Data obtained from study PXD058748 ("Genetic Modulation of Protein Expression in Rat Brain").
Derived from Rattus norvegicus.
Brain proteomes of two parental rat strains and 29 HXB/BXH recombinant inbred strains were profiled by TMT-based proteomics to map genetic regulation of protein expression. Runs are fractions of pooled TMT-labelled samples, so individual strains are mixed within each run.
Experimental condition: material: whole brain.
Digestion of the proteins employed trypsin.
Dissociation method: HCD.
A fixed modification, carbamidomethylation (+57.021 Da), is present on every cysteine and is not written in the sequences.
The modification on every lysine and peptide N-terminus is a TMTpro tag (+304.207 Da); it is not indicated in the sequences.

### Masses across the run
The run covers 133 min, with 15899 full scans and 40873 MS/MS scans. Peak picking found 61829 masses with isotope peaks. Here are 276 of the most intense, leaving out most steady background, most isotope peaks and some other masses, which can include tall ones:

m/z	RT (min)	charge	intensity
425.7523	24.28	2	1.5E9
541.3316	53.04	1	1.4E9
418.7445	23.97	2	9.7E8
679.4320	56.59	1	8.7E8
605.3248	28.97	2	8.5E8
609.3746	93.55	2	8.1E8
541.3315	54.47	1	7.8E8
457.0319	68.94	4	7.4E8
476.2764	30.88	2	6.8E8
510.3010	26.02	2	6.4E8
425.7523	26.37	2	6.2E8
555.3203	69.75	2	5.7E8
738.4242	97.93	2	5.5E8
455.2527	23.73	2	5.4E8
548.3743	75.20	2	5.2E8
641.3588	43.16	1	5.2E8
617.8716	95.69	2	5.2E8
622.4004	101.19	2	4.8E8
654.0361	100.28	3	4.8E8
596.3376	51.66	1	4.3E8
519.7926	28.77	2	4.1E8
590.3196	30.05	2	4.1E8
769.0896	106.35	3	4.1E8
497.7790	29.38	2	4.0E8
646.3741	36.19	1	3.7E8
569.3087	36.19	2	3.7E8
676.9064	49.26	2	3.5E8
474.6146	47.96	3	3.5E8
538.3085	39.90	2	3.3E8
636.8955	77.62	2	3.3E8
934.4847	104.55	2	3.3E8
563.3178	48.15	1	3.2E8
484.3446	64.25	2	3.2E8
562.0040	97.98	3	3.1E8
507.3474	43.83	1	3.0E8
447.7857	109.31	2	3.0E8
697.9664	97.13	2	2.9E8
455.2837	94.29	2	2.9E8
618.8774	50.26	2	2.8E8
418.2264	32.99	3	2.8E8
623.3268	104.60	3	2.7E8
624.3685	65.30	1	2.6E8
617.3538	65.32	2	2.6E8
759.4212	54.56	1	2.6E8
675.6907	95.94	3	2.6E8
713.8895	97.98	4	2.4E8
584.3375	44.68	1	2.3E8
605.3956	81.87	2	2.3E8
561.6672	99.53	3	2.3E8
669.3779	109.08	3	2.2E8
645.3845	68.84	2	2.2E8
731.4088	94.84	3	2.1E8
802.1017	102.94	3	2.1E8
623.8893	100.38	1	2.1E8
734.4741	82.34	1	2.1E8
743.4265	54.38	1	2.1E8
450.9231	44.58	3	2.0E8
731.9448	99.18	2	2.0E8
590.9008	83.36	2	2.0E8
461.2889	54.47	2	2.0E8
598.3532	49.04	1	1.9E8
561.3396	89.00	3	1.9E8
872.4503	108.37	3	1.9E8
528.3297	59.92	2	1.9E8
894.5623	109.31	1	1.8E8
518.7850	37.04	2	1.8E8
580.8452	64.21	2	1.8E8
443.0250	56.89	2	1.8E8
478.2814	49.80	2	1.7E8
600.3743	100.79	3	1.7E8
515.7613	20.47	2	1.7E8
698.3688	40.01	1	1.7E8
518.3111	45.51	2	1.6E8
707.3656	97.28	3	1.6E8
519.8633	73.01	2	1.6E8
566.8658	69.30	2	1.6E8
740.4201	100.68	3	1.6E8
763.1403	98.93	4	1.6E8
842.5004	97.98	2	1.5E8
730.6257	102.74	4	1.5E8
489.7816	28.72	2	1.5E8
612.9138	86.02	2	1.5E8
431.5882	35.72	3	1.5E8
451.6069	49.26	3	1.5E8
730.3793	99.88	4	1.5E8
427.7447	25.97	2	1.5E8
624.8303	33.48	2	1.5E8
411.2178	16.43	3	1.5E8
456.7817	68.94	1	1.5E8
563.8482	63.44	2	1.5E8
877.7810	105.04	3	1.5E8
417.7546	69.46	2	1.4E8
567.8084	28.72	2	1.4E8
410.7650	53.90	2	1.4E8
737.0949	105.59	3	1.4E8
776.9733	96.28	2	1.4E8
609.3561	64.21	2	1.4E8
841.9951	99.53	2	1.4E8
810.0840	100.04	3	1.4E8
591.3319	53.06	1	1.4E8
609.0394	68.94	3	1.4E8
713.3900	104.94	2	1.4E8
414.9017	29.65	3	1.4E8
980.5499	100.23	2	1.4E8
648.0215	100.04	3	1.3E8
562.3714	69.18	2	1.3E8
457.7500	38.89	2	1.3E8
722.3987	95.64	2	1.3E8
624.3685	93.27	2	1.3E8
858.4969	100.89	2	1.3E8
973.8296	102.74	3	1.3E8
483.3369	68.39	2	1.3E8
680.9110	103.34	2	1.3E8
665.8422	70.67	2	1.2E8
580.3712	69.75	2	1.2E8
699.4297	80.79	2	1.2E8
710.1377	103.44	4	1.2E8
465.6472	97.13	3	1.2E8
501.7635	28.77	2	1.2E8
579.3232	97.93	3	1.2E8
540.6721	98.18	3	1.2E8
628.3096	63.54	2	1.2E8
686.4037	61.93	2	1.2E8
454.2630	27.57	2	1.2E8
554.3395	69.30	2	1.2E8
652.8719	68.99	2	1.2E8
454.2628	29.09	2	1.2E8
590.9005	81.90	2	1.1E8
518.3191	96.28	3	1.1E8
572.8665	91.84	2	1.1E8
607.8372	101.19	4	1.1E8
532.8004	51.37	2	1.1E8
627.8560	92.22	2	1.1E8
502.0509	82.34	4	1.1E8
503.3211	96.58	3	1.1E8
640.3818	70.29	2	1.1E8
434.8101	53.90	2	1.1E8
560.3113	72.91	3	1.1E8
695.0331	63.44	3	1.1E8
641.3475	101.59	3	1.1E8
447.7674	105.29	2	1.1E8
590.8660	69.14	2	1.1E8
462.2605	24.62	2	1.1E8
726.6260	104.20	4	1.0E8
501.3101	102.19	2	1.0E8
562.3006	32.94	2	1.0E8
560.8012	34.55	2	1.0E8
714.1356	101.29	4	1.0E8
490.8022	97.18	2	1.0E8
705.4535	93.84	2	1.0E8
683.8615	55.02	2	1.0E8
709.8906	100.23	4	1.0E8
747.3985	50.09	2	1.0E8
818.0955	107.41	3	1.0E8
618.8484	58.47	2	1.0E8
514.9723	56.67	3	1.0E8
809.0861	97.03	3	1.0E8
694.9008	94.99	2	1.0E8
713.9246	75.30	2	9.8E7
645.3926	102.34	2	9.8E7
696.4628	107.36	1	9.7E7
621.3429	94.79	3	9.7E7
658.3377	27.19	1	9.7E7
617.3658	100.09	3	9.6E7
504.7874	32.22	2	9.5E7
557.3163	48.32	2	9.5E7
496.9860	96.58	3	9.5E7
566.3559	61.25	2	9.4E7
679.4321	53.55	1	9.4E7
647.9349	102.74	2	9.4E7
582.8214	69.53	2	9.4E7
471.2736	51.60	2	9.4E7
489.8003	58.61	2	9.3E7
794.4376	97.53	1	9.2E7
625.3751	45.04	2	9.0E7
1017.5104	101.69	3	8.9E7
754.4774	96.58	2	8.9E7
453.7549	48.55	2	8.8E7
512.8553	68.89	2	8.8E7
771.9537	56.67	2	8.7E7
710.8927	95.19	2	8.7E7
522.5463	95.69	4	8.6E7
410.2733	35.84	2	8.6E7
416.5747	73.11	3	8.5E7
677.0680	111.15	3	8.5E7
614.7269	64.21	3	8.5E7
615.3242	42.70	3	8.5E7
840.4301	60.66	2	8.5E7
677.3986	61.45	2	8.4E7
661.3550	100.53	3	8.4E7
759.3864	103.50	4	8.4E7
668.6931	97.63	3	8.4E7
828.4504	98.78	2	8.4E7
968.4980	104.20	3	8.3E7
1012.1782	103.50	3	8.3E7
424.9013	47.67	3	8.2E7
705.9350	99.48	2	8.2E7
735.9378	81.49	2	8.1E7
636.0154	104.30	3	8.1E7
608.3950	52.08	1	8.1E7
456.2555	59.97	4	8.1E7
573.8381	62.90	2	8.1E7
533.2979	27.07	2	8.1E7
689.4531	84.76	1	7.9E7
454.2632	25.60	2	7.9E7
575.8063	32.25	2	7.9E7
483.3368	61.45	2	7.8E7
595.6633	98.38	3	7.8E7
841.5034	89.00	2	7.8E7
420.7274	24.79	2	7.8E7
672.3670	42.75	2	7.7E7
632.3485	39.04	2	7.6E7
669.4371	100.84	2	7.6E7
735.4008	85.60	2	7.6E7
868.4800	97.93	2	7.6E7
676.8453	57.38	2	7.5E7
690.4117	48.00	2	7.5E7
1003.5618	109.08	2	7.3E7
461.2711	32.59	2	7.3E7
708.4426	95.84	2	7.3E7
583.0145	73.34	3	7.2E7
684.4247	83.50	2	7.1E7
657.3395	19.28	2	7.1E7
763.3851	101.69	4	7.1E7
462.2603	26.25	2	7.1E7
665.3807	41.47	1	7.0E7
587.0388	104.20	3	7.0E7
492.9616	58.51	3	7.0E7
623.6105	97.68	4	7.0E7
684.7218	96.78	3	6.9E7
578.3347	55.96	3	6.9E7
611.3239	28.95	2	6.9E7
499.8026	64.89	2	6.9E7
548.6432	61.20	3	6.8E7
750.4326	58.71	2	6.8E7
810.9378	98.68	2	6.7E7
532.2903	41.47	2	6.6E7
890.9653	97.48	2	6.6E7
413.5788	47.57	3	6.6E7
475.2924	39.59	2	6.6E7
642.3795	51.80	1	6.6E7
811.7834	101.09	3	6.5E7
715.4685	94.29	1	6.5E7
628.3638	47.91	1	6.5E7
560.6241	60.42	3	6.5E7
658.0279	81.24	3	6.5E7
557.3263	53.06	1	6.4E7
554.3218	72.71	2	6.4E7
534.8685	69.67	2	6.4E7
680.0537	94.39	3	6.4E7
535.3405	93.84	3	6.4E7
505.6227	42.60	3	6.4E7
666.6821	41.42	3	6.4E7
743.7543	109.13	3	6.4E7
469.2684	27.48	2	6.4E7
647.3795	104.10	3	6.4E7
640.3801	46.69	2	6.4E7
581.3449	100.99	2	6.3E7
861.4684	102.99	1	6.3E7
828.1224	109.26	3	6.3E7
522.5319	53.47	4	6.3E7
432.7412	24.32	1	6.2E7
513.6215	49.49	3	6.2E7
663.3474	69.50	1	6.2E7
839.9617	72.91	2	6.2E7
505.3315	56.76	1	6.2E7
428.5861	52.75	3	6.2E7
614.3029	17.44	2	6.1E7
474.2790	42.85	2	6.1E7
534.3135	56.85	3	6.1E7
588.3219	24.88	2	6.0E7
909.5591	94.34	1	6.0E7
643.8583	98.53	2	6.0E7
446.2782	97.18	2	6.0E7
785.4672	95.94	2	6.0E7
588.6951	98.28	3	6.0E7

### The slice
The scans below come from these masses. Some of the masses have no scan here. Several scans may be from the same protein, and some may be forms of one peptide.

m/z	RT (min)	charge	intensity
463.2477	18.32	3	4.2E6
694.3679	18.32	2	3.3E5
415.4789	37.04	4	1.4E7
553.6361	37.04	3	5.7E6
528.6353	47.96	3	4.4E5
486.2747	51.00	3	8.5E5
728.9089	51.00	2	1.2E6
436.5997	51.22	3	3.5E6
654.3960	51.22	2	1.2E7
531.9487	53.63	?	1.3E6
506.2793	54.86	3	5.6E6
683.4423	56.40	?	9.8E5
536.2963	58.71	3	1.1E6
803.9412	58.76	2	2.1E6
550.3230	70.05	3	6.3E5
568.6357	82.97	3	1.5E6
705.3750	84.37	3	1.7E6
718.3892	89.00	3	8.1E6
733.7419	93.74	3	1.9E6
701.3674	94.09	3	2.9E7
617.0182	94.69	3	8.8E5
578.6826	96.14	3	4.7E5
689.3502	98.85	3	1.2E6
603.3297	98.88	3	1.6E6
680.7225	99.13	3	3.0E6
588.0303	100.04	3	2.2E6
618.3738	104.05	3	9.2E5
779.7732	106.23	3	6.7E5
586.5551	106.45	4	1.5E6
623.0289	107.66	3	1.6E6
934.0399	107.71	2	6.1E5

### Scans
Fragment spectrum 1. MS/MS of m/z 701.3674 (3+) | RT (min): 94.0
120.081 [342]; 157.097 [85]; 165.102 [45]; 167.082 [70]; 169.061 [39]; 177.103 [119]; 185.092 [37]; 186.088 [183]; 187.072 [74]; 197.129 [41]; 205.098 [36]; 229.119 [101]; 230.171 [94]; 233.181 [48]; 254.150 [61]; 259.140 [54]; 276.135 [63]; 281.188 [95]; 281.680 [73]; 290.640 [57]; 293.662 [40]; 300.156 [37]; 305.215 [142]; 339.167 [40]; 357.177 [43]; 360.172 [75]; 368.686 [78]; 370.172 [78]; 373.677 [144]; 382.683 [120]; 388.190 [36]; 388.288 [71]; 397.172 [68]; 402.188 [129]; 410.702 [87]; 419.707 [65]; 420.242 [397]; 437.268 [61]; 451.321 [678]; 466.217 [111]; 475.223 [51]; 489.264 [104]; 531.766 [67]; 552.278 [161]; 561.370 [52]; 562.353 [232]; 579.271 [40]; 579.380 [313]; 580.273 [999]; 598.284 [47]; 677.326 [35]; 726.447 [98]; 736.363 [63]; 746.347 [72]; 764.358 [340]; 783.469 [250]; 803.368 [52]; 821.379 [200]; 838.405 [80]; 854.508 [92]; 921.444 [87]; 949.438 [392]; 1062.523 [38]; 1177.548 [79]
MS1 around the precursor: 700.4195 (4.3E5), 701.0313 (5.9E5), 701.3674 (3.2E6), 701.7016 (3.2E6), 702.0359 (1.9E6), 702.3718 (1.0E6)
Interpreted peaks: 451.321 [y1] | 579.380 [y2] | 726.447 [y3] | 783.469 [y4] | 854.508 [y5] | 420.242 [b1] | 580.273 [b2] | 677.326 [b3] | 764.358 [b4] | 821.379 [b5] | 949.438 [b6] | 1062.523 [b7] | 1177.548 [b8] | 561.370 [y2-H2O] | 562.353 [y2-NH3] | 281.680 [y2-NH3 2+] | 746.347 [b4-H2O] | 803.368 [b5-H2O] | 552.278 [a2] | 736.363 [a4] | 921.444 [a6] | 157.097 [internal PS-CO] | 167.082 [internal PS-H2O] | 177.103 [internal GF-CO] | 185.092 [internal PS] | 186.088 [internal GQ] | 187.072 [internal DA] | 205.098 [internal GF] | 229.119 [internal LD] | 276.135 [internal FQ] | 300.156 [internal LDA] | 357.177 [internal QLD] | 370.172 [internal PSGQ] | 598.284 [internal PSGQLD] | 120.081 [F immonium] | 305.215 [intact tag]
ID: DCPSGQLDAAGFQK 0.99

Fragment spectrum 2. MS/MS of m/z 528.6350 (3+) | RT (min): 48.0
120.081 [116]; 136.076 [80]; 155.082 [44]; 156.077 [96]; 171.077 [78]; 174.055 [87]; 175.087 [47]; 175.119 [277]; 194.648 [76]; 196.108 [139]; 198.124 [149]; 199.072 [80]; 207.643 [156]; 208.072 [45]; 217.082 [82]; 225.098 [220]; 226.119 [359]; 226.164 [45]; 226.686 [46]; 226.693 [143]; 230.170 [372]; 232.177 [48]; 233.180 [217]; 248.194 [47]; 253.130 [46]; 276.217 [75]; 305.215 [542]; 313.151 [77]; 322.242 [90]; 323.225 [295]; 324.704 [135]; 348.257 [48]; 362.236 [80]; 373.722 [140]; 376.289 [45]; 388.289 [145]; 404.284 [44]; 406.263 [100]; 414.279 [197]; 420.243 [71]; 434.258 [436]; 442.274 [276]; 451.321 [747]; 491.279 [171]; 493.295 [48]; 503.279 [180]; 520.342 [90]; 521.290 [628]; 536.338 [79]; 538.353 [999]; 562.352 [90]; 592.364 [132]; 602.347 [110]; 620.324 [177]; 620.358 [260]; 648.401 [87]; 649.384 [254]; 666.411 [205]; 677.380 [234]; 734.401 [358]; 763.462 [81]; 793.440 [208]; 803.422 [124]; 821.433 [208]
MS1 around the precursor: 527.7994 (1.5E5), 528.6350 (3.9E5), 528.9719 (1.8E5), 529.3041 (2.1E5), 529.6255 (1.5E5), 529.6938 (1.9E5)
Interpreted peaks: 451.321 [y1] | 226.164 [y1 2+] | 538.353 [y2] | 666.411 [y3] | 763.462 [y4] | 434.258 [b1] | 521.290 [b2] | 620.358 [b3] | 677.380 [b4] | 734.401 [b5] | 821.433 [b6] | 520.342 [y2-H2O] | 648.401 [y3-H2O] | 649.384 [y3-NH3] | 324.704 [y3-H2O 2+] | 373.722 [y4-NH3 2+] | 503.279 [b2-H2O] | 602.347 [b3-H2O] | 803.422 [b6-H2O] | 406.263 [a1] | 493.295 [a2] | 592.364 [a3] | 793.440 [a6] | 198.124 [internal PQ-CO] | 226.119 [internal PQ] | 313.151 [internal SPQ] | 305.215 [intact tag]
ID: ESVGGSPQSK 0.99

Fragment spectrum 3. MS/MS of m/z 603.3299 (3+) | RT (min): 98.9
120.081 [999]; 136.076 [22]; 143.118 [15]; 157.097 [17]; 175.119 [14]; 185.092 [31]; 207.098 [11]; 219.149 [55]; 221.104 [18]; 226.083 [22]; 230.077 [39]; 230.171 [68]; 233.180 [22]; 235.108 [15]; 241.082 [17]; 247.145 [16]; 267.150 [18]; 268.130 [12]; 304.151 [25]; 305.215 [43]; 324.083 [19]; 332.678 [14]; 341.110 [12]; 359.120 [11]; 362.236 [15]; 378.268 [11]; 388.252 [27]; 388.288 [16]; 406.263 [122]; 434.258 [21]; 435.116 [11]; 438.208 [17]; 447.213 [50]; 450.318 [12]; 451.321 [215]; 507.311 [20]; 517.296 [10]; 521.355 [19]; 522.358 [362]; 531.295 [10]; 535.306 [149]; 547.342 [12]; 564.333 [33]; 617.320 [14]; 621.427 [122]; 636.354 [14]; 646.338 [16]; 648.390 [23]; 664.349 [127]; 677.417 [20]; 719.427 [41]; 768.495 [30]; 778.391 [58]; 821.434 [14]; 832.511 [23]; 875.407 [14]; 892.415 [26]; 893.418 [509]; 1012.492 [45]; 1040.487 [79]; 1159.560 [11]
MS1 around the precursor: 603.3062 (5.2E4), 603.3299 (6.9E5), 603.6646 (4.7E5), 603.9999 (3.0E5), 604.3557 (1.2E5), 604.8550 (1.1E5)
Interpreted peaks: 451.321 [y1] | 522.358 [y2] | 621.427 [y3] | 768.495 [y4] | 406.263 [b1] | 535.306 [b2] | 664.349 [b3] | 778.391 [b4] | 893.418 [b5] | 1040.487 [b6] | 517.296 [b2-H2O] | 646.338 [b3-H2O] | 875.407 [b5-H2O] | 378.268 [a1] | 507.311 [a2] | 636.354 [a3] | 1012.492 [a6] | 219.149 [internal FV-CO] | 230.077 [internal ND] | 247.145 [internal FV] | 341.110 [internal END-H2O] | 359.120 [internal END] | 120.081 [F immonium] | 305.215 [intact tag]
ID: TEENDFFVAK 0.99

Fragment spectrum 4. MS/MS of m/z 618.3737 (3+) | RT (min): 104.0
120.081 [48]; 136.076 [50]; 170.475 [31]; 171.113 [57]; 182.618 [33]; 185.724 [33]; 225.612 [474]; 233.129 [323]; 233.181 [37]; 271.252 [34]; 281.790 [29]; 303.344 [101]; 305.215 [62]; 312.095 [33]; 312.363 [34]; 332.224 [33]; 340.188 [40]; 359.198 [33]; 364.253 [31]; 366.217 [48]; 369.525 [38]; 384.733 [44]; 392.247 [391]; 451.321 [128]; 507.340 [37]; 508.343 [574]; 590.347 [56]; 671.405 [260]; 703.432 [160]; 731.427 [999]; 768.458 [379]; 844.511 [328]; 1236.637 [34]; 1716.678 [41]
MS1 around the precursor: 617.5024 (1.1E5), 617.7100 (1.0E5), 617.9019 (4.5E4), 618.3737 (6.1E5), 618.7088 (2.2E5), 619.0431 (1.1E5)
Interpreted peaks: 451.321 [y1] | 508.343 [y2] | 671.405 [y3] | 768.458 [y4] | 384.733 [y4 2+] | 392.247 [b1] | 731.427 [b4] | 844.511 [b5] | 364.253 [a1] | 590.347 [a3] | 703.432 [a4] | 171.113 [internal LG] | 340.188 [internal PEL] | 136.076 [Y immonium] | 305.215 [intact tag]
ID: SPELLLGAPYGK 0.99

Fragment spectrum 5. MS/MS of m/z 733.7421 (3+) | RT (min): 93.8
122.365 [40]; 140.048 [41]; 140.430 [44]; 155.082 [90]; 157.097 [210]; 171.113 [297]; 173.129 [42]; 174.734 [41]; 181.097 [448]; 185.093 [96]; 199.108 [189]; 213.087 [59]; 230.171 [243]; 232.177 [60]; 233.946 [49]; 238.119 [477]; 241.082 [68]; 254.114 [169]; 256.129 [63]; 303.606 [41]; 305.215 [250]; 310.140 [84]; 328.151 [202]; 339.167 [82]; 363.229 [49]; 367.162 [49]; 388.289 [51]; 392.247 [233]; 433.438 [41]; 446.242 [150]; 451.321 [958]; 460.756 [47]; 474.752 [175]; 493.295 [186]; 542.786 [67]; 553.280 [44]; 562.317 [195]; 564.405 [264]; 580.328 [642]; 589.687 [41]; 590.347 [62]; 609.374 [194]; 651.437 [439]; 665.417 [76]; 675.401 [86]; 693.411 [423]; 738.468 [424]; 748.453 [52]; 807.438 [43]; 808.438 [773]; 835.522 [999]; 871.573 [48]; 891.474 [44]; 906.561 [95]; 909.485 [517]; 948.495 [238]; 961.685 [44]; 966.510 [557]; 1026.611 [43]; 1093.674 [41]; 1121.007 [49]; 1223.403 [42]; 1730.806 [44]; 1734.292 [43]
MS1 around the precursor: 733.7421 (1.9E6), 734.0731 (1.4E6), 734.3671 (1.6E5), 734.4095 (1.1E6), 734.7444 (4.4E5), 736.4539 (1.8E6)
Interpreted peaks: 451.321 [y1] | 564.405 [y2] | 651.437 [y3] | 738.468 [y4] | 835.522 [y5] | 906.561 [y6] | 392.247 [b1] | 493.295 [b2] | 580.328 [b3] | 693.411 [b4] | 808.438 [b5] | 909.485 [b6] | 966.510 [b7] | 562.317 [b3-H2O] | 675.401 [b4-H2O] | 891.474 [b6-H2O] | 948.495 [b7-H2O] | 665.417 [a4] | 155.082 [internal GP] | 157.097 [internal PS-CO] | 171.113 [internal PT-CO] | 181.097 [internal PT-H2O] | 185.093 [internal PS] | 199.108 [internal PT] | 238.119 [internal TGP-H2O] | 256.129 [internal TGP] | 310.140 [internal PTE-H2O] | 328.151 [internal PTE] | 305.215 [intact tag]
ID: STSIDTGPTEAPSSLK 0.99

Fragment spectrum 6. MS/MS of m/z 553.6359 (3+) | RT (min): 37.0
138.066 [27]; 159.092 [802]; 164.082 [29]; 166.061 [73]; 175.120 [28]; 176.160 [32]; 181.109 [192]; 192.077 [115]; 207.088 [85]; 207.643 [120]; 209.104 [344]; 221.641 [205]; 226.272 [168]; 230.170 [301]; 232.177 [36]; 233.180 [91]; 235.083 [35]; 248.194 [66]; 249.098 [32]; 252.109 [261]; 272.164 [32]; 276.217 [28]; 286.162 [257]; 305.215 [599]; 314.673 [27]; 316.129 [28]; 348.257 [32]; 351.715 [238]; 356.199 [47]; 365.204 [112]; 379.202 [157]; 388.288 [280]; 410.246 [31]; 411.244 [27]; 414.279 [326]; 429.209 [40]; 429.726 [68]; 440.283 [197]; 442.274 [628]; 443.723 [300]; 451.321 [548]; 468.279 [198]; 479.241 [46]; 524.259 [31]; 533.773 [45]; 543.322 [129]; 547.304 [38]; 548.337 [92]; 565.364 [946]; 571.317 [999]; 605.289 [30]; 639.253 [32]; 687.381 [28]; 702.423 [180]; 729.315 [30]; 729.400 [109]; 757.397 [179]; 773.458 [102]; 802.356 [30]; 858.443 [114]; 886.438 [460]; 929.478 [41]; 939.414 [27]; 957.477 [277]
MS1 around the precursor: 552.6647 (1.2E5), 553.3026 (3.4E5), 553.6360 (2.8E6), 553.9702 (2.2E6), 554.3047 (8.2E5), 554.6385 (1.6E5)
Interpreted peaks: 451.321 [y1] | 565.364 [y2] | 702.423 [y3] | 351.715 [y3 2+] | 773.458 [y4] | 442.274 [b1] | 221.641 [b1 2+] | 571.317 [b2] | 286.162 [b2 2+] | 757.397 [b3] | 379.202 [b3 2+] | 886.438 [b4] | 443.723 [b4 2+] | 957.477 [b5] | 479.241 [b5 2+] | 548.337 [y2-NH3] | 414.279 [a1] | 543.322 [a2] | 729.400 [a3] | 858.443 [a4] | 929.478 [a5] | 181.109 [internal AH-CO] | 209.104 [internal AH] | 252.109 [internal HN] | 316.129 [internal EW] | 159.092 [W immonium] | 305.215 [intact tag]
ID: HEWEAHNK 0.99

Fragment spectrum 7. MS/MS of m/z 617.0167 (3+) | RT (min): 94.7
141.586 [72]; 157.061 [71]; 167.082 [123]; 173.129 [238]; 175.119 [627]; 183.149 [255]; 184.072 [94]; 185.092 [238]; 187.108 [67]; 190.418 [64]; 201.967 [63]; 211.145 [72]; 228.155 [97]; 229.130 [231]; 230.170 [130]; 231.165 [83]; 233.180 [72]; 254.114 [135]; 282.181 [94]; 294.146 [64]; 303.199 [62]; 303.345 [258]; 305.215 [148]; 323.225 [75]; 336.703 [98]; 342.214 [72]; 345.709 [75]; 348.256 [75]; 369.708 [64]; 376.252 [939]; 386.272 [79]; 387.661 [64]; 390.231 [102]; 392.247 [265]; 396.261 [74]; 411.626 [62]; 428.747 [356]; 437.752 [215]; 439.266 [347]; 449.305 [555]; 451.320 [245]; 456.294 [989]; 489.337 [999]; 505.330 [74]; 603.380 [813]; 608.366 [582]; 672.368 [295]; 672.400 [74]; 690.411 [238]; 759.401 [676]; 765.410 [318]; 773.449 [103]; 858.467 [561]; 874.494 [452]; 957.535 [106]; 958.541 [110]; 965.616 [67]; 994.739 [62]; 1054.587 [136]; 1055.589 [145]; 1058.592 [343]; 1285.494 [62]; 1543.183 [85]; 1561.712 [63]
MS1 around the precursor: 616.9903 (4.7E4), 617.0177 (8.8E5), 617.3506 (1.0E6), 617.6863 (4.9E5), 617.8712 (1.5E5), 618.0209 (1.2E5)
Interpreted peaks: 175.119 [y1] | 456.294 [y4] | 672.368 [y6] | 759.401 [y7] | 858.467 [y8] | 957.535 [y9] | 1058.592 [y10] | 376.252 [b1] | 489.337 [b2] | 603.380 [b3] | 690.411 [b4] | 229.130 [y2-NH3] | 342.214 [y3-NH3] | 439.266 [y4-NH3] | 672.400 [b4-H2O] | 773.449 [b5-H2O] | 874.494 [b6-H2O] | 348.256 [a1] | 183.149 [internal PL-CO] | 187.108 [internal VS] | 211.145 [internal PL] | 282.181 [internal PLA] | 305.215 [intact tag] | 958.541 [y9 isotope]
ID: AINSTTVVSSEPLAR 0.99

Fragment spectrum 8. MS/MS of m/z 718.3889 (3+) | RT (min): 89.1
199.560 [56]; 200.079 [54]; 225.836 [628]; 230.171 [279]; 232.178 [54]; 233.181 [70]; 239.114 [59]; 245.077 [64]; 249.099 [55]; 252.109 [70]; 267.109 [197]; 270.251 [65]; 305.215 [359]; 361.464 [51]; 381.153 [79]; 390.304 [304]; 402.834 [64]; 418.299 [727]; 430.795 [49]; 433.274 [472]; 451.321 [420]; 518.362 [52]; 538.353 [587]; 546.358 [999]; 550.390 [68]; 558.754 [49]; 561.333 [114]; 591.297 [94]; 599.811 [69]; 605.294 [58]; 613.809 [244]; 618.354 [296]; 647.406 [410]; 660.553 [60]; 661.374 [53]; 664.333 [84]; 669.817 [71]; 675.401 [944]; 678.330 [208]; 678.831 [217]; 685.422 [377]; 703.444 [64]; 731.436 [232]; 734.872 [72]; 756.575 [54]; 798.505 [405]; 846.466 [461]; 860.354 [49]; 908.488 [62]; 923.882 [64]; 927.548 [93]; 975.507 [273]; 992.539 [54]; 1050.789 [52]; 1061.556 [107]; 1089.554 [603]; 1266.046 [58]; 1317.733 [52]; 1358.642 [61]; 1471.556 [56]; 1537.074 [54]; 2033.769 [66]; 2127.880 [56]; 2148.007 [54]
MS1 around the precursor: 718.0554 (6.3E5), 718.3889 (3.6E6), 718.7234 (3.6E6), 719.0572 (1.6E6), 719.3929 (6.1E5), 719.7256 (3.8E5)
Interpreted peaks: 451.321 [y1] | 538.353 [y2] | 685.422 [y3] | 798.505 [y4] | 927.548 [y5] | 433.274 [b1] | 561.333 [b2] | 618.354 [b3] | 731.436 [b4] | 846.466 [b5] | 975.507 [b6] | 1089.554 [b7] | 613.809 [b8 2+] | 678.330 [b9 2+] | 734.872 [b10 2+] | 605.294 [b8-NH3 2+] | 669.817 [b9-NH3 2+] | 703.444 [a4] | 1061.556 [a7] | 239.114 [internal HE-CO] | 245.077 [internal DE] | 249.099 [internal HE-H2O] | 252.109 [internal NH] | 267.109 [internal HE] | 381.153 [internal ENH] | 305.215 [intact tag] | 678.831 [b9 2+ isotope]
ID: QQGLDENHELFSK 0.99

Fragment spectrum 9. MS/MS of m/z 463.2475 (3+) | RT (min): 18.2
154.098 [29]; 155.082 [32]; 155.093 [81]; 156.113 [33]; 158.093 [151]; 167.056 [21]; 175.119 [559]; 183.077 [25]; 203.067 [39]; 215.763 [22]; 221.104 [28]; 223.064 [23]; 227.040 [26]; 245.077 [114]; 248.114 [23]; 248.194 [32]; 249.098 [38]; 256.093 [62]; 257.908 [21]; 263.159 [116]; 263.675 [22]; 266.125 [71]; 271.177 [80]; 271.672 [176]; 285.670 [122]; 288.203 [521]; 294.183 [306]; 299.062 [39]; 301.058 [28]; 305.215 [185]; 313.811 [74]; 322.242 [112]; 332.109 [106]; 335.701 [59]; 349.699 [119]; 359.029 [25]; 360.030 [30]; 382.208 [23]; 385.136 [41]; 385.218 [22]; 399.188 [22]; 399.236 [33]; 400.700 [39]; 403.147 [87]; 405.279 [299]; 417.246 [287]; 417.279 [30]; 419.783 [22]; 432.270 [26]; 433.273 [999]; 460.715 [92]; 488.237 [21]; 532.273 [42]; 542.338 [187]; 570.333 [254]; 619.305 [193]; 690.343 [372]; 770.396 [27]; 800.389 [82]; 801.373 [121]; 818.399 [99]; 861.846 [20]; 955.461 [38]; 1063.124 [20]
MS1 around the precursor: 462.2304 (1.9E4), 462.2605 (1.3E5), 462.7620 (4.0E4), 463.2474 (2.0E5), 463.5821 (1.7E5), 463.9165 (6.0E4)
Interpreted peaks: 175.119 [y1] | 288.203 [y2] | 417.246 [y3] | 532.273 [y4] | 619.305 [y5] | 690.343 [y6] | 818.399 [y7] | 955.461 [y8] | 433.273 [b1] | 570.333 [b2] | 285.670 [b2 2+] | 349.699 [b3 2+] | 385.218 [b4 2+] | 158.093 [y1-NH3] | 271.177 [y2-NH3] | 399.236 [y3-H2O] | 800.389 [y7-H2O] | 801.373 [y7-NH3] | 400.700 [y7-H2O 2+] | 405.279 [a1] | 542.338 [a2] | 203.067 [internal SD] | 245.077 [internal DE] | 266.125 [internal HQ] | 332.109 [internal SDE] | 403.147 [internal ASDE] | 305.215 [intact tag]
ID: QHQASDEIR 0.99

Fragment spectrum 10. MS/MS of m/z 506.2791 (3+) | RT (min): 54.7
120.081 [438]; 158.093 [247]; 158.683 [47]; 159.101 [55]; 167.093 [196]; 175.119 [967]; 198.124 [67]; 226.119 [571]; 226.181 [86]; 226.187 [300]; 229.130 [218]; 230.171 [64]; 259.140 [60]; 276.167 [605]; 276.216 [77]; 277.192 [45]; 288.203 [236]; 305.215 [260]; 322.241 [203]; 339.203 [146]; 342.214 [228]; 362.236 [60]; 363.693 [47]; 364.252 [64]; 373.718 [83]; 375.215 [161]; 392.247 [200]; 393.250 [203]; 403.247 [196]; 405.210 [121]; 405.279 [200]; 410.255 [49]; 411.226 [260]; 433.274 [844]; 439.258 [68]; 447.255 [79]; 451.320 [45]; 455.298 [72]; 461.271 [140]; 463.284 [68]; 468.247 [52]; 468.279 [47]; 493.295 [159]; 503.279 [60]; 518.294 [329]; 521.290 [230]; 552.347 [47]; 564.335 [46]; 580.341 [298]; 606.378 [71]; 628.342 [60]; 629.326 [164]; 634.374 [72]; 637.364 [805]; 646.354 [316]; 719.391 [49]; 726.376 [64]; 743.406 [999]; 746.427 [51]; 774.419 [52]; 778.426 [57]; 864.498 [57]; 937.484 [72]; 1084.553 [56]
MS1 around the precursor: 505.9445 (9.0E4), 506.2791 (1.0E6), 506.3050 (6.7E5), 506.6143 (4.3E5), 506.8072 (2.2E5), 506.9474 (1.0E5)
Interpreted peaks: 175.119 [y1] | 276.167 [y2] | 405.210 [y3] | 518.294 [y4] | 646.354 [y5] | 743.406 [y6] | 937.484 [y8] | 1084.553 [y9] | 433.274 [b1] | 580.341 [b2] | 637.364 [b3] | 774.419 [b4] | 158.093 [y1-NH3] | 259.140 [y2-NH3] | 628.342 [y5-H2O] | 629.326 [y5-NH3] | 726.376 [y6-NH3] | 363.693 [y6-NH3 2+] | 405.279 [a1] | 552.347 [a2] | 746.427 [a4] | 198.124 [internal PQ-CO] | 226.119 [internal PQ] | 339.203 [internal PQI] | 468.247 [internal PQIE] | 120.081 [F immonium] | 305.215 [intact tag]
ID: QFGHPQIETR 0.99

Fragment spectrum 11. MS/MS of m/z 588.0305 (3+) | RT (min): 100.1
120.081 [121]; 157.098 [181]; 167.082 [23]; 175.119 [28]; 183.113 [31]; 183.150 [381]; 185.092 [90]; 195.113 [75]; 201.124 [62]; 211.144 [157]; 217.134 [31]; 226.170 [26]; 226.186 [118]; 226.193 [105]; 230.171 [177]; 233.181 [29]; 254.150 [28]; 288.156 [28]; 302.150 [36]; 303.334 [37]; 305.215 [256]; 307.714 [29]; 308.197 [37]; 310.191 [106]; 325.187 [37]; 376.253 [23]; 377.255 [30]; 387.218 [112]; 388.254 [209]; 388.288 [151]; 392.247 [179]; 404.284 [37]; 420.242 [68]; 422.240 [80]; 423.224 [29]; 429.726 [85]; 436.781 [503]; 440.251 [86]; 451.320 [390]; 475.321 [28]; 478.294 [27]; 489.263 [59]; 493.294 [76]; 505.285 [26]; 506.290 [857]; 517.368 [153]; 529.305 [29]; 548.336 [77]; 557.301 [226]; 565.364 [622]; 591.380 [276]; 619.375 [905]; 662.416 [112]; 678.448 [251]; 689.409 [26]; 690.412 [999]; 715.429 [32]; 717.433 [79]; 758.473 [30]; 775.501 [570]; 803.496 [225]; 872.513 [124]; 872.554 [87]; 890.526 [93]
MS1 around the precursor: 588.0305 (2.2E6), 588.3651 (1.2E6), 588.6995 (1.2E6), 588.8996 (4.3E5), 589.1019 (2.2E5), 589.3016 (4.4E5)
Interpreted peaks: 451.320 [y1] | 565.364 [y2] | 678.448 [y3] | 775.501 [y4] | 388.254 [y4 2+] | 872.554 [y5] | 436.781 [y5 2+] | 392.247 [b1] | 506.290 [b2] | 619.375 [b3] | 690.412 [b4] | 803.496 [b5] | 890.526 [b6] | 548.336 [y2-NH3] | 758.473 [y4-NH3] | 489.263 [b2-NH3] | 872.513 [b6-H2O] | 478.294 [a2] | 591.380 [a3] | 662.416 [a4] | 157.098 [internal SP-CO] | 167.082 [internal SP-H2O] | 183.113 [internal LS-H2O] | 183.150 [internal PL-CO] | 185.092 [internal SP] | 195.113 [internal PP] | 201.124 [internal LS] | 211.144 [internal PL] | 308.197 [internal PPL] | 325.187 [internal PLN] | 422.240 [internal PPLN] | 305.215 [intact tag]
ID: SNLALSPPLNK 0.99

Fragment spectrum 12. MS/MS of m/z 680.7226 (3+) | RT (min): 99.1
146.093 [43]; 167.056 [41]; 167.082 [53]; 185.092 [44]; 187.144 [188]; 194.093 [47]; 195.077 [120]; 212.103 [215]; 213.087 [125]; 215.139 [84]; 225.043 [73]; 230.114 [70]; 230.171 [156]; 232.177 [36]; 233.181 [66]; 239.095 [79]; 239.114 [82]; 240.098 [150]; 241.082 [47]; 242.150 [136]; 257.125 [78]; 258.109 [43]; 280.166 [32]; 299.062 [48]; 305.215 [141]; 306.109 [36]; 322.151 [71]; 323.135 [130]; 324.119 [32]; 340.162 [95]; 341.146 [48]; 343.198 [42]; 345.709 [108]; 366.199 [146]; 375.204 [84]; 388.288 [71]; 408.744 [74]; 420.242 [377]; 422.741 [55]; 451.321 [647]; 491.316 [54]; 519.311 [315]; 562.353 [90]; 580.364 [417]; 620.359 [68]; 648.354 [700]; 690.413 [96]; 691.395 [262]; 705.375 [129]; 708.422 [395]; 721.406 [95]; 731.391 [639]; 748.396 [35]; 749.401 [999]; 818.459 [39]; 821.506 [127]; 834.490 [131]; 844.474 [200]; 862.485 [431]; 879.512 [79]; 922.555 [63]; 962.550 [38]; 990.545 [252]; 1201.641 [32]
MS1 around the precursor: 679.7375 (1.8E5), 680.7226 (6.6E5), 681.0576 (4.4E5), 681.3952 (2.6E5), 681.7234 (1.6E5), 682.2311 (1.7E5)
Interpreted peaks: 451.321 [y1] | 580.364 [y2] | 708.422 [y3] | 821.506 [y4] | 922.555 [y5] | 420.242 [b1] | 519.311 [b2] | 648.354 [b3] | 749.401 [b4] | 862.485 [b5] | 990.545 [b6] | 562.353 [y2-H2O] | 690.413 [y3-H2O] | 691.395 [y3-NH3] | 345.709 [y3-H2O 2+] | 731.391 [b4-H2O] | 844.474 [b5-H2O] | 1201.641 [b8-H2O] | 491.316 [a2] | 620.359 [a3] | 721.406 [a4] | 834.490 [a5] | 962.550 [a6] | 187.144 [internal TL-CO] | 212.103 [internal QT-H2O] | 215.139 [internal TL] | 230.114 [internal QT] | 240.098 [internal QE-H2O] | 242.150 [internal LQ] | 257.125 [internal QQ] | 258.109 [internal QE] | 343.198 [internal TLQ] | 305.215 [intact tag]
ID: DVETLQQTIQEK 0.99

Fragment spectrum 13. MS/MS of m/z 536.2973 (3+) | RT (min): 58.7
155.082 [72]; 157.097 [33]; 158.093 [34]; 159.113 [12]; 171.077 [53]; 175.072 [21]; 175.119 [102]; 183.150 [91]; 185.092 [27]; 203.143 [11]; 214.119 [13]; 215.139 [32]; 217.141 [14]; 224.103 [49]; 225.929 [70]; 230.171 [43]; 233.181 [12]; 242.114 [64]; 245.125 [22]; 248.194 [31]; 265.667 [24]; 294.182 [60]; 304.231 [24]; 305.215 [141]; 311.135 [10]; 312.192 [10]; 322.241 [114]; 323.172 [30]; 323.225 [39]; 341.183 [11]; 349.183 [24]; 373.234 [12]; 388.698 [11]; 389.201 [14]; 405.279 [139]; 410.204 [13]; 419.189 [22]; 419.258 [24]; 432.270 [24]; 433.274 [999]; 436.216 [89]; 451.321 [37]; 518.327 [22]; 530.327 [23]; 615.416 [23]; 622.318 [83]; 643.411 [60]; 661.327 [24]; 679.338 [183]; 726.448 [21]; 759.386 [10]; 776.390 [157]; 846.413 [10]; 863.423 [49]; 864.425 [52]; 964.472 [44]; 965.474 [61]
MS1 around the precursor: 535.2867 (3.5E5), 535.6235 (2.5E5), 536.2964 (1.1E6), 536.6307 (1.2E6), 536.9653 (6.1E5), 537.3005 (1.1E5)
Interpreted peaks: 175.119 [y1] | 349.183 [y3] | 436.216 [y4] | 622.318 [y6] | 679.338 [y7] | 776.390 [y8] | 388.698 [y8 2+] | 863.423 [y9] | 964.472 [y10] | 433.274 [b1] | 530.327 [b2] | 643.411 [b3] | 158.093 [y1-NH3] | 245.125 [y2-NH3] | 419.189 [y4-NH3] | 661.327 [y7-H2O] | 726.448 [b4-H2O] | 405.279 [a1] | 615.416 [a3] | 155.082 [internal PG] | 157.097 [internal SP-CO] | 175.072 [internal SS] | 185.092 [internal SP] | 215.139 [internal LT] | 224.103 [internal SPG-H2O] | 242.114 [internal SPG] | 294.182 [internal PLT-H2O] | 312.192 [internal PLT] | 341.183 [internal PGSV] | 305.215 [intact tag] | 864.425 [y9 isotope]
ID: QPLTSPGSVSSSR 0.99

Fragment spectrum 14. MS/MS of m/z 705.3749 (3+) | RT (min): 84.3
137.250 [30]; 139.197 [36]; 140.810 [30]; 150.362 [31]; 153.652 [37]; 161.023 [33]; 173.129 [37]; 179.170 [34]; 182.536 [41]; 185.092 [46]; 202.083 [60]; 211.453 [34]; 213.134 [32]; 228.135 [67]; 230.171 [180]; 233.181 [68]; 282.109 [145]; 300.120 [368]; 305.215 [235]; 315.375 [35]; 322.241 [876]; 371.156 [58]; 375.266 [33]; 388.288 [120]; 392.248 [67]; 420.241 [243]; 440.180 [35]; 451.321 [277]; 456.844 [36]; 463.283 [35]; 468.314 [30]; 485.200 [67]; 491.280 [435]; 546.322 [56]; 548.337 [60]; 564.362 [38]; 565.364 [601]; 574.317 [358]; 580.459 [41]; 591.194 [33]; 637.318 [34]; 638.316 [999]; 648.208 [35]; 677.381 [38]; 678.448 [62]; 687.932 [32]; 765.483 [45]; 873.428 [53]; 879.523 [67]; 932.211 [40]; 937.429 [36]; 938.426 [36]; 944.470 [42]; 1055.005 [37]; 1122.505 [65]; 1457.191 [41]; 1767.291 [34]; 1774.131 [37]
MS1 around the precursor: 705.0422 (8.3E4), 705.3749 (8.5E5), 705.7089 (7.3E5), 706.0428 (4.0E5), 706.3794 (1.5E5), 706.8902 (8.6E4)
Interpreted peaks: 451.321 [y1] | 565.364 [y2] | 678.448 [y3] | 765.483 [y4] | 879.523 [y5] | 420.241 [b1] | 491.280 [b2] | 638.316 [b3] | 937.429 [b6] | 1122.505 [b8] | 548.337 [y2-NH3] | 574.317 [b3-CH4SO] | 873.428 [b6-CH4SO] | 944.470 [b7-CH4SO] | 392.248 [a1] | 463.283 [a2] | 185.092 [internal PS] | 202.083 [internal NS] | 228.135 [internal NL] | 282.109 [internal PSD-H2O] | 300.120 [internal PSD] | 371.156 [internal PSDA] | 485.200 [internal PSDAN] | 305.215 [intact tag] | 938.426 [b6 isotope]
ID: DAM[Oxidation]PSDANLNSINK 0.99

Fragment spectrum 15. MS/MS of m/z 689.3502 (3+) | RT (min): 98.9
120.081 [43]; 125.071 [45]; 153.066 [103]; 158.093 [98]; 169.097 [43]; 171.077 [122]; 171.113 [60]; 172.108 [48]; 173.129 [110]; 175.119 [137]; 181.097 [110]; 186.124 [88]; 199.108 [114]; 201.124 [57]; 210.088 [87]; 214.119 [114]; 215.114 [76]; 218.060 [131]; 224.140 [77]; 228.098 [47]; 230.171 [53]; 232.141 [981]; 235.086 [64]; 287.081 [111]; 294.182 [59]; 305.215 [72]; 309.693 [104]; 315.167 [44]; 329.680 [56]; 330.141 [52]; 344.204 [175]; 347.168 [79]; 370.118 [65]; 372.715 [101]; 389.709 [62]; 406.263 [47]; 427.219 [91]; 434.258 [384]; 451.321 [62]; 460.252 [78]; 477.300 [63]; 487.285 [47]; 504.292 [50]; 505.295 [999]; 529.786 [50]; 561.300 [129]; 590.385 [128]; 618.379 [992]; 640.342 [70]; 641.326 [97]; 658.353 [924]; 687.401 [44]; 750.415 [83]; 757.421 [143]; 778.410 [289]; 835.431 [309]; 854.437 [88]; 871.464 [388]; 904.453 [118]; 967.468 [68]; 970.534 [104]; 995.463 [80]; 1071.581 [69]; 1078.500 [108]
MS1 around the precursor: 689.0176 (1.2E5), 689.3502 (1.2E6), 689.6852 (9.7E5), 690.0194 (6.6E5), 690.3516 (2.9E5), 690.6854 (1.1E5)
Interpreted peaks: 175.119 [y1] | 232.141 [y2] | 347.168 [y3] | 460.252 [y4] | 561.300 [y5] | 658.353 [y6] | 329.680 [y6 2+] | 757.421 [y7] | 871.464 [y8] | 970.534 [y9] | 1071.581 [y10] | 434.258 [b1] | 505.295 [b2] | 618.379 [b3] | 778.410 [b4] | 835.431 [b5] | 995.463 [b6] | 158.093 [y1-NH3] | 215.114 [y2-NH3] | 330.141 [y3-NH3] | 640.342 [y6-H2O] | 641.326 [y6-NH3] | 854.437 [y8-NH3] | 487.285 [b2-H2O] | 1078.500 [b7-H2O] | 406.263 [a1] | 477.300 [a2] | 590.385 [a3] | 750.415 [a4] | 967.468 [a6] | 171.113 [internal PT-CO] | 173.129 [internal TV-CO] | 181.097 [internal PT-H2O] | 186.124 [internal VN-CO] | 199.108 [internal PT] | 201.124 [internal TV] | 214.119 [internal VN] | 218.060 [internal CG] | 315.167 [internal TVN] | 427.219 [internal PTLD] | 305.215 [intact tag]
ID: EALCGCTVNVPTLDGR 0.99

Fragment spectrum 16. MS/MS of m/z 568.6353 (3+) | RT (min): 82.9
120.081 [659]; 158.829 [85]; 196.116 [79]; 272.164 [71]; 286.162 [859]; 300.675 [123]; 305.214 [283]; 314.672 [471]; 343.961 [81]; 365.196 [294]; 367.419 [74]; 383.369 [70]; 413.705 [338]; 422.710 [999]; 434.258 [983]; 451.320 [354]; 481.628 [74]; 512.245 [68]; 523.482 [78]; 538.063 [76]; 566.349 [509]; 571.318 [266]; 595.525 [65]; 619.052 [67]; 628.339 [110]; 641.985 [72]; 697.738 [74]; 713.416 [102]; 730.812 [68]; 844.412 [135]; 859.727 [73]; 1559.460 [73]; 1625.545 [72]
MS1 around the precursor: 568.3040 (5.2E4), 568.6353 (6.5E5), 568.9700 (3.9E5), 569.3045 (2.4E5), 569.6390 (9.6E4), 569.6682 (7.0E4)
Interpreted peaks: 451.320 [y1] | 566.349 [y2] | 713.416 [y3] | 434.258 [b1] | 571.318 [b2] | 286.162 [b2 2+] | 628.339 [b3] | 314.672 [b3 2+] | 365.196 [b4 2+] | 844.412 [b5] | 422.710 [b5 2+] | 413.705 [b5-H2O 2+] | 120.081 [F immonium] | 305.214 [intact tag]
ID: EHGTDFFDK 0.99

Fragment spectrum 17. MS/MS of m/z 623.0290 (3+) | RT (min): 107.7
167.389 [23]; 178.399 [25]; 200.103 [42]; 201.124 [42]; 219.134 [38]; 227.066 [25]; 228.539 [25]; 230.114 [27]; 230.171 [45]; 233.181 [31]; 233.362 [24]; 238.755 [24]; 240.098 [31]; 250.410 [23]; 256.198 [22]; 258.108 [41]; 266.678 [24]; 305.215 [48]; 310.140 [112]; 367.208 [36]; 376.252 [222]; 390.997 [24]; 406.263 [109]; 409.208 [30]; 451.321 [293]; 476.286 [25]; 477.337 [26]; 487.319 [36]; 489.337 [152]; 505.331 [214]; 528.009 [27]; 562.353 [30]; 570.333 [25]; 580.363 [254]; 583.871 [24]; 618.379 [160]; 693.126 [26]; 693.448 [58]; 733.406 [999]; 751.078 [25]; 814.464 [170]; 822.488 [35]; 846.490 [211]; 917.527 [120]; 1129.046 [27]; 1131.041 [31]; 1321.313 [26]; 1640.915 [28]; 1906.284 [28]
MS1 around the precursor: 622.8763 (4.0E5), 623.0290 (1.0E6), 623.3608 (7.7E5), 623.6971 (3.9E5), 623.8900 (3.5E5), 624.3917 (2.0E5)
Interpreted peaks: 451.321 [y1] | 580.363 [y2] | 693.448 [y3] | 822.488 [y4] | 376.252 [b1] | 489.337 [b2] | 618.379 [b3] | 733.406 [b4] | 846.490 [b5] | 917.527 [b6] | 562.353 [y2-H2O] | 200.103 [internal AQ] | 230.114 [internal QE-CO] | 240.098 [internal QE-H2O] | 258.108 [internal QE] | 305.215 [intact tag]
ID: ALEDLAQELEK 0.99

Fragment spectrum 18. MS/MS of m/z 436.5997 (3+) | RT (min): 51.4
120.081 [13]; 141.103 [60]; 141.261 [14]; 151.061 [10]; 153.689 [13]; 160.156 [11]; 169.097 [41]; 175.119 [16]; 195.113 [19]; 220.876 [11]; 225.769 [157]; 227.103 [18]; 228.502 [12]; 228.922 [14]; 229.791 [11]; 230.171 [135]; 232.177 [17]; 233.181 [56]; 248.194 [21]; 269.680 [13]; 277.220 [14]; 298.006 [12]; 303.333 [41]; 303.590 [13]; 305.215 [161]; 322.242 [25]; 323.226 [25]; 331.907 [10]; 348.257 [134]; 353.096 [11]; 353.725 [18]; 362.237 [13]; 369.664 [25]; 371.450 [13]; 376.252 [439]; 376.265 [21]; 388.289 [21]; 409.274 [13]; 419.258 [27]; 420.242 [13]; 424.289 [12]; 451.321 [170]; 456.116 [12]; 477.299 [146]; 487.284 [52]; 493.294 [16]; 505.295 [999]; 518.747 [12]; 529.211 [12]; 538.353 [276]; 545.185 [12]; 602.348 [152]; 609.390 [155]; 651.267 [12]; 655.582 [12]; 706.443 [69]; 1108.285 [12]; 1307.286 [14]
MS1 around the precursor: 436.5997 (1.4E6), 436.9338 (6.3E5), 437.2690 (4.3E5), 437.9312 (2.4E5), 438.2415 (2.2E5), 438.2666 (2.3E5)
Interpreted peaks: 451.321 [y1] | 538.353 [y2] | 269.680 [y2 2+] | 609.390 [y3] | 706.443 [y4] | 353.725 [y4 2+] | 376.252 [b1] | 505.295 [b2] | 602.348 [b3] | 487.284 [b2-H2O] | 348.257 [a1] | 477.299 [a2] | 141.103 [internal PA-CO] | 169.097 [internal PA] | 195.113 [internal PP] | 227.103 [internal EP] | 305.215 [intact tag]
ID: AEPPASK 0.95

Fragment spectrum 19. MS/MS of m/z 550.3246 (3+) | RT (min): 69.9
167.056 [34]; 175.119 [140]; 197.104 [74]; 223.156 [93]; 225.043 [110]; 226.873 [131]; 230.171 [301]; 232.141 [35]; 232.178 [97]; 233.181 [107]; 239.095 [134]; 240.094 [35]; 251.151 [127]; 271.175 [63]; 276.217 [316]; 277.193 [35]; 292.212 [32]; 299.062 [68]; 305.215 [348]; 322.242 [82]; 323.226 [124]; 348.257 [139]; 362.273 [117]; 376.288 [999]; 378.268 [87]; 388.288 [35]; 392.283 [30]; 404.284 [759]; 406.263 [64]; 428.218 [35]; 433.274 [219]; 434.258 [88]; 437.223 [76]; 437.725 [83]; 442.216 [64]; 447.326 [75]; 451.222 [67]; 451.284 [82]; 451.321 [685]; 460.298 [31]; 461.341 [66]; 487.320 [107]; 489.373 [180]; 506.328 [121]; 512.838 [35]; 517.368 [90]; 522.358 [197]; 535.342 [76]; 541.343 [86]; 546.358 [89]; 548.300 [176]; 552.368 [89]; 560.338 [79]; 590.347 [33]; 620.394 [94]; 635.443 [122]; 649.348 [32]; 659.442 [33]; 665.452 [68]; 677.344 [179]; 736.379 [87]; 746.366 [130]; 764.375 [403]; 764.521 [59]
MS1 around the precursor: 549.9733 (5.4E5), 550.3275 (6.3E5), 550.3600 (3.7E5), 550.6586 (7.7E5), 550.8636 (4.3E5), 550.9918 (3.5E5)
Interpreted peaks: 451.321 [y1] | 522.358 [y2] | 635.443 [y3] | 433.274 [b1] | 548.300 [b2] | 677.344 [b3] | 764.375 [b4] | 451.222 [b5 2+] | 746.366 [b4-H2O] | 442.216 [b5-H2O 2+] | 649.348 [a3] | 736.379 [a4] | 305.215 [intact tag]
ID: QDESHLLAK 0.99

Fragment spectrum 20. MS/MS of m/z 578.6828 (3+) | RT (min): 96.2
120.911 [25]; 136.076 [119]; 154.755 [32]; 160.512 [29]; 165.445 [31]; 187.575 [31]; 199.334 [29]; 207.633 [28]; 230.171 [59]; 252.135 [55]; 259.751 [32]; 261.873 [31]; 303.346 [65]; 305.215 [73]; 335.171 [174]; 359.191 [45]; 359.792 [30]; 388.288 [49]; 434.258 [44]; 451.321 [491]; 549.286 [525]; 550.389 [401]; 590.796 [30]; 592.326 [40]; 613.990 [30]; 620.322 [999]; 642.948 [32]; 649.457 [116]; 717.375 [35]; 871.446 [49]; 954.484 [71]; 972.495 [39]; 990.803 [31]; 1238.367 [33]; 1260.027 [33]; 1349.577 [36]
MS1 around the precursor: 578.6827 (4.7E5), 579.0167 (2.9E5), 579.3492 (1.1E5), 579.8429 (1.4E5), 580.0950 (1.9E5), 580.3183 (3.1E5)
Interpreted peaks: 451.321 [y1] | 550.389 [y2] | 649.457 [y3] | 434.258 [b1] | 549.286 [b2] | 620.322 [b3] | 717.375 [b4] | 871.446 [b6] | 972.495 [b7] | 954.484 [b7-H2O] | 592.326 [a3] | 252.135 [internal PPG] | 305.215 [intact tag]
ID: EDAPPGTLVVK 0.99

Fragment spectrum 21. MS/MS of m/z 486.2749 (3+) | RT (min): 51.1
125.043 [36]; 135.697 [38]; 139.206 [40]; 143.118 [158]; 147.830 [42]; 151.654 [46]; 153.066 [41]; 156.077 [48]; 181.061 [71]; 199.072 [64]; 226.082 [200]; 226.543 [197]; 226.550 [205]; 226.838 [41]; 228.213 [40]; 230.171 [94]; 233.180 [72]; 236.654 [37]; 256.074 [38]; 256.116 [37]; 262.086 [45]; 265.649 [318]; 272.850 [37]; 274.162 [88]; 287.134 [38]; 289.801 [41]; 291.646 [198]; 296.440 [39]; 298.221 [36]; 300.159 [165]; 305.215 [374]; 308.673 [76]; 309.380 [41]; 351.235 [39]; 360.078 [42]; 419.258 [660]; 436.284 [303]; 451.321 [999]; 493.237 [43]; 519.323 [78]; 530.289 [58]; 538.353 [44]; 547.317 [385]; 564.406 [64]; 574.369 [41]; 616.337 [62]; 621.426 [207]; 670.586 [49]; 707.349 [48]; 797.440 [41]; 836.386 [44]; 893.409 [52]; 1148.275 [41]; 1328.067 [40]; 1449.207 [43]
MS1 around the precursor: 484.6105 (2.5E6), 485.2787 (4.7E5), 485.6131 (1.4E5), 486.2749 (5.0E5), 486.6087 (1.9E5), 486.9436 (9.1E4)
Interpreted peaks: 451.321 [y1] | 564.406 [y2] | 621.426 [y3] | 419.258 [b1] | 547.317 [b2] | 707.349 [b3] | 836.386 [b4] | 893.409 [b5] | 530.289 [b2-NH3] | 519.323 [a2] | 305.215 [intact tag]
ID: NQCEGIK 0.99

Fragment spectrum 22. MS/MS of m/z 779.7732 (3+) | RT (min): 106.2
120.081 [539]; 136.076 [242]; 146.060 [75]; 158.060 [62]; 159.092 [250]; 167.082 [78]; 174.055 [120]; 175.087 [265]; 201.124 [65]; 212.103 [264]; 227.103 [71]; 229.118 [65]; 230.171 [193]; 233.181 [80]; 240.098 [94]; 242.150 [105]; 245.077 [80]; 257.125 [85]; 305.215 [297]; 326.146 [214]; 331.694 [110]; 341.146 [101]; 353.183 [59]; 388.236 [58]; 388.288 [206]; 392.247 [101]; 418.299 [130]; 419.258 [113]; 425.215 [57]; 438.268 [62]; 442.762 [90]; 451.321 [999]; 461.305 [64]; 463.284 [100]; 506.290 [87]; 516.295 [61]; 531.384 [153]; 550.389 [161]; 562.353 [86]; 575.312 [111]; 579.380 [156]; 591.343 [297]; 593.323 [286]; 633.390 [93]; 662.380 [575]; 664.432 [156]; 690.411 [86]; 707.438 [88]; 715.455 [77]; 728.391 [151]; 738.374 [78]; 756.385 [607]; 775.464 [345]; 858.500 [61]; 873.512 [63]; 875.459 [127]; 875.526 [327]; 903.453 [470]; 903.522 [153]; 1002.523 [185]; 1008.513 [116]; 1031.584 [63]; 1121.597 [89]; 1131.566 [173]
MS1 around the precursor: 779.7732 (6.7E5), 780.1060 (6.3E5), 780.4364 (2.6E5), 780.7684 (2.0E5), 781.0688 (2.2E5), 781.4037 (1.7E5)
Interpreted peaks: 451.321 [y1] | 579.380 [y2] | 707.438 [y3] | 392.247 [b1] | 463.284 [b2] | 591.343 [b3] | 662.380 [b4] | 775.464 [b5] | 903.522 [b6] | 1031.584 [b7] | 562.353 [y2-NH3] | 690.411 [y3-NH3] | 875.526 [a6] | 305.215 [intact tag]
ID: SAQALQQLEDELQQK 0.99

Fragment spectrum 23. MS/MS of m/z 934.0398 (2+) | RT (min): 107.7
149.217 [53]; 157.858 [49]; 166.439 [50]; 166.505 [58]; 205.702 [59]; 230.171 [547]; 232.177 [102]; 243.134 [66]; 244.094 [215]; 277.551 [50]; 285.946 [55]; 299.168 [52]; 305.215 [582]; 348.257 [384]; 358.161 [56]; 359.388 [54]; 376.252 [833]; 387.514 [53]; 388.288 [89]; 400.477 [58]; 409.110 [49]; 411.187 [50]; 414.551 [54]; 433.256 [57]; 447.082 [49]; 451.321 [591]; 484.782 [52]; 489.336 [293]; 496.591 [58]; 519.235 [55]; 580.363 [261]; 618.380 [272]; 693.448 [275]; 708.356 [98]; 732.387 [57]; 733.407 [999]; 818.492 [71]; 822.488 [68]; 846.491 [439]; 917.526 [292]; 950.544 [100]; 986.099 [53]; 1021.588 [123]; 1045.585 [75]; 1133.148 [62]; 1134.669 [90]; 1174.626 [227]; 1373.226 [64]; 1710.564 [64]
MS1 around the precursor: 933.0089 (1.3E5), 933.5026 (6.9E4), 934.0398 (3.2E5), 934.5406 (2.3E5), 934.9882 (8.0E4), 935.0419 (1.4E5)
Same neutral mass as scan 17, in a different charge state and at about the same time. The peaks in common include scan 17's b3, b4, b5, b6, y1, y2, y3 and y4.
Interpreted peaks: 451.321 [y1] | 580.363 [y2] | 693.448 [y3] | 822.488 [y4] | 950.544 [y5] | 1021.588 [y6] | 1134.669 [y7] | 376.252 [b1] | 489.336 [b2] | 618.380 [b3] | 733.407 [b4] | 846.491 [b5] | 917.526 [b6] | 1045.585 [b7] | 1174.626 [b8] | 348.257 [a1] | 818.492 [a5] | 243.134 [internal LE] | 358.161 [internal LED] | 305.215 [intact tag]
ID: ALEDLAQELEK 0.99

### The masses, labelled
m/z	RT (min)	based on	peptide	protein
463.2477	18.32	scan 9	QHQASDEIR	Spectrin beta chain (A6HCB4)
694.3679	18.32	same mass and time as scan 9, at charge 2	QHQASDEIR	Spectrin beta chain (A6HCB4)
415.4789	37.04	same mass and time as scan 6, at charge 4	HEWEAHNK	Sptbn1
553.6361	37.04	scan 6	HEWEAHNK	Sptbn1
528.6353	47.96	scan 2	ESVGGSPQSK	Dmtn
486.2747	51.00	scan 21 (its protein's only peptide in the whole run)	NQCEGIK	Xpo1 (rests on one peptide)
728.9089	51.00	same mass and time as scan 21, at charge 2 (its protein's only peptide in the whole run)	NQCEGIK	Xpo1 (rests on one peptide)
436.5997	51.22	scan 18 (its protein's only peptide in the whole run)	AEPPASK	Reep2 (rests on one peptide)
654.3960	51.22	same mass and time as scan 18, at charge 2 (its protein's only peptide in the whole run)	AEPPASK	Reep2 (rests on one peptide)
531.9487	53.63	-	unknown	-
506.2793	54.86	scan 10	QFGHPQIETR	Spectrin beta chain (A6HCB4)
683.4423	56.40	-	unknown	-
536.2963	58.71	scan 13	QPLTSPGSVSSSR	Dmtn
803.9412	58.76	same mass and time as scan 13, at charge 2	QPLTSPGSVSSSR	Dmtn
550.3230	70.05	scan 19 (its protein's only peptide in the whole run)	QDESHLLAK	Penk (rests on one peptide)
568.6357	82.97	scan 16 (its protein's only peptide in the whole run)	EHGTDFFDK	Abraxas2 (rests on one peptide)
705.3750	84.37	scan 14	DAM[Oxidation]PSDANLNSINK	Ppp3ca
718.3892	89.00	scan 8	QQGLDENHELFSK	a variant or close relative of Add3
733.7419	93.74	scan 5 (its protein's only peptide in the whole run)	STSIDTGPTEAPSSLK	Itsn1 (rests on one peptide)
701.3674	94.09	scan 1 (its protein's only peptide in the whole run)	DCPSGQLDAAGFQK	Ncs1 (rests on one peptide)
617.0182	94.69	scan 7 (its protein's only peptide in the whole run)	AINSTTVVSSEPLAR	Gprin3 (rests on one peptide)
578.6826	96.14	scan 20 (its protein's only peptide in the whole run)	EDAPPGTLVVK	Pcdhac2 (rests on one peptide)
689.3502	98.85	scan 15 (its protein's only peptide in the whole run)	EALCGCTVNVPTLDGR	Dnajb1 (rests on one peptide)
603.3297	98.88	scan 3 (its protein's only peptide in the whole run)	TEENDFFVAK	Aftph (rests on one peptide)
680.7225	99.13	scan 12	DVETLQQTIQEK	Golgb1
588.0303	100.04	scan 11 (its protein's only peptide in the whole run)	SNLALSPPLNK	Ift22 (rests on one peptide)
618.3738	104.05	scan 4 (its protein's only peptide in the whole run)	SPELLLGAPYGK	Cdkl5 (rests on one peptide)
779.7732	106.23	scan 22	SAQALQQLEDELQQK	Golgb1
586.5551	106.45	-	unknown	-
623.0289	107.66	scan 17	ALEDLAQELEK	Spectrin beta chain (A6HCB4)
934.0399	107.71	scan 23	ALEDLAQELEK	Spectrin beta chain (A6HCB4)

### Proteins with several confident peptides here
- Scans 2 and 13: 2 peptides of Dematin actin binding protein (Dmtn, A0A8I6AT61). These scans cover residues 7-19 and 151-160 of its 405 residues.
- Scans 9, 10, 17 and 23: 3 peptides of Spectrin beta chain (LOC314251, A6HCB4). These scans cover residues 480-490, 708-717 and 1983-1991 of its 2347 residues.
- Scans 12 and 22: 2 peptides of Golgin B1 (Golgb1, G3V6A8). These scans cover residues 415-429 and 880-891 of its 3228 residues.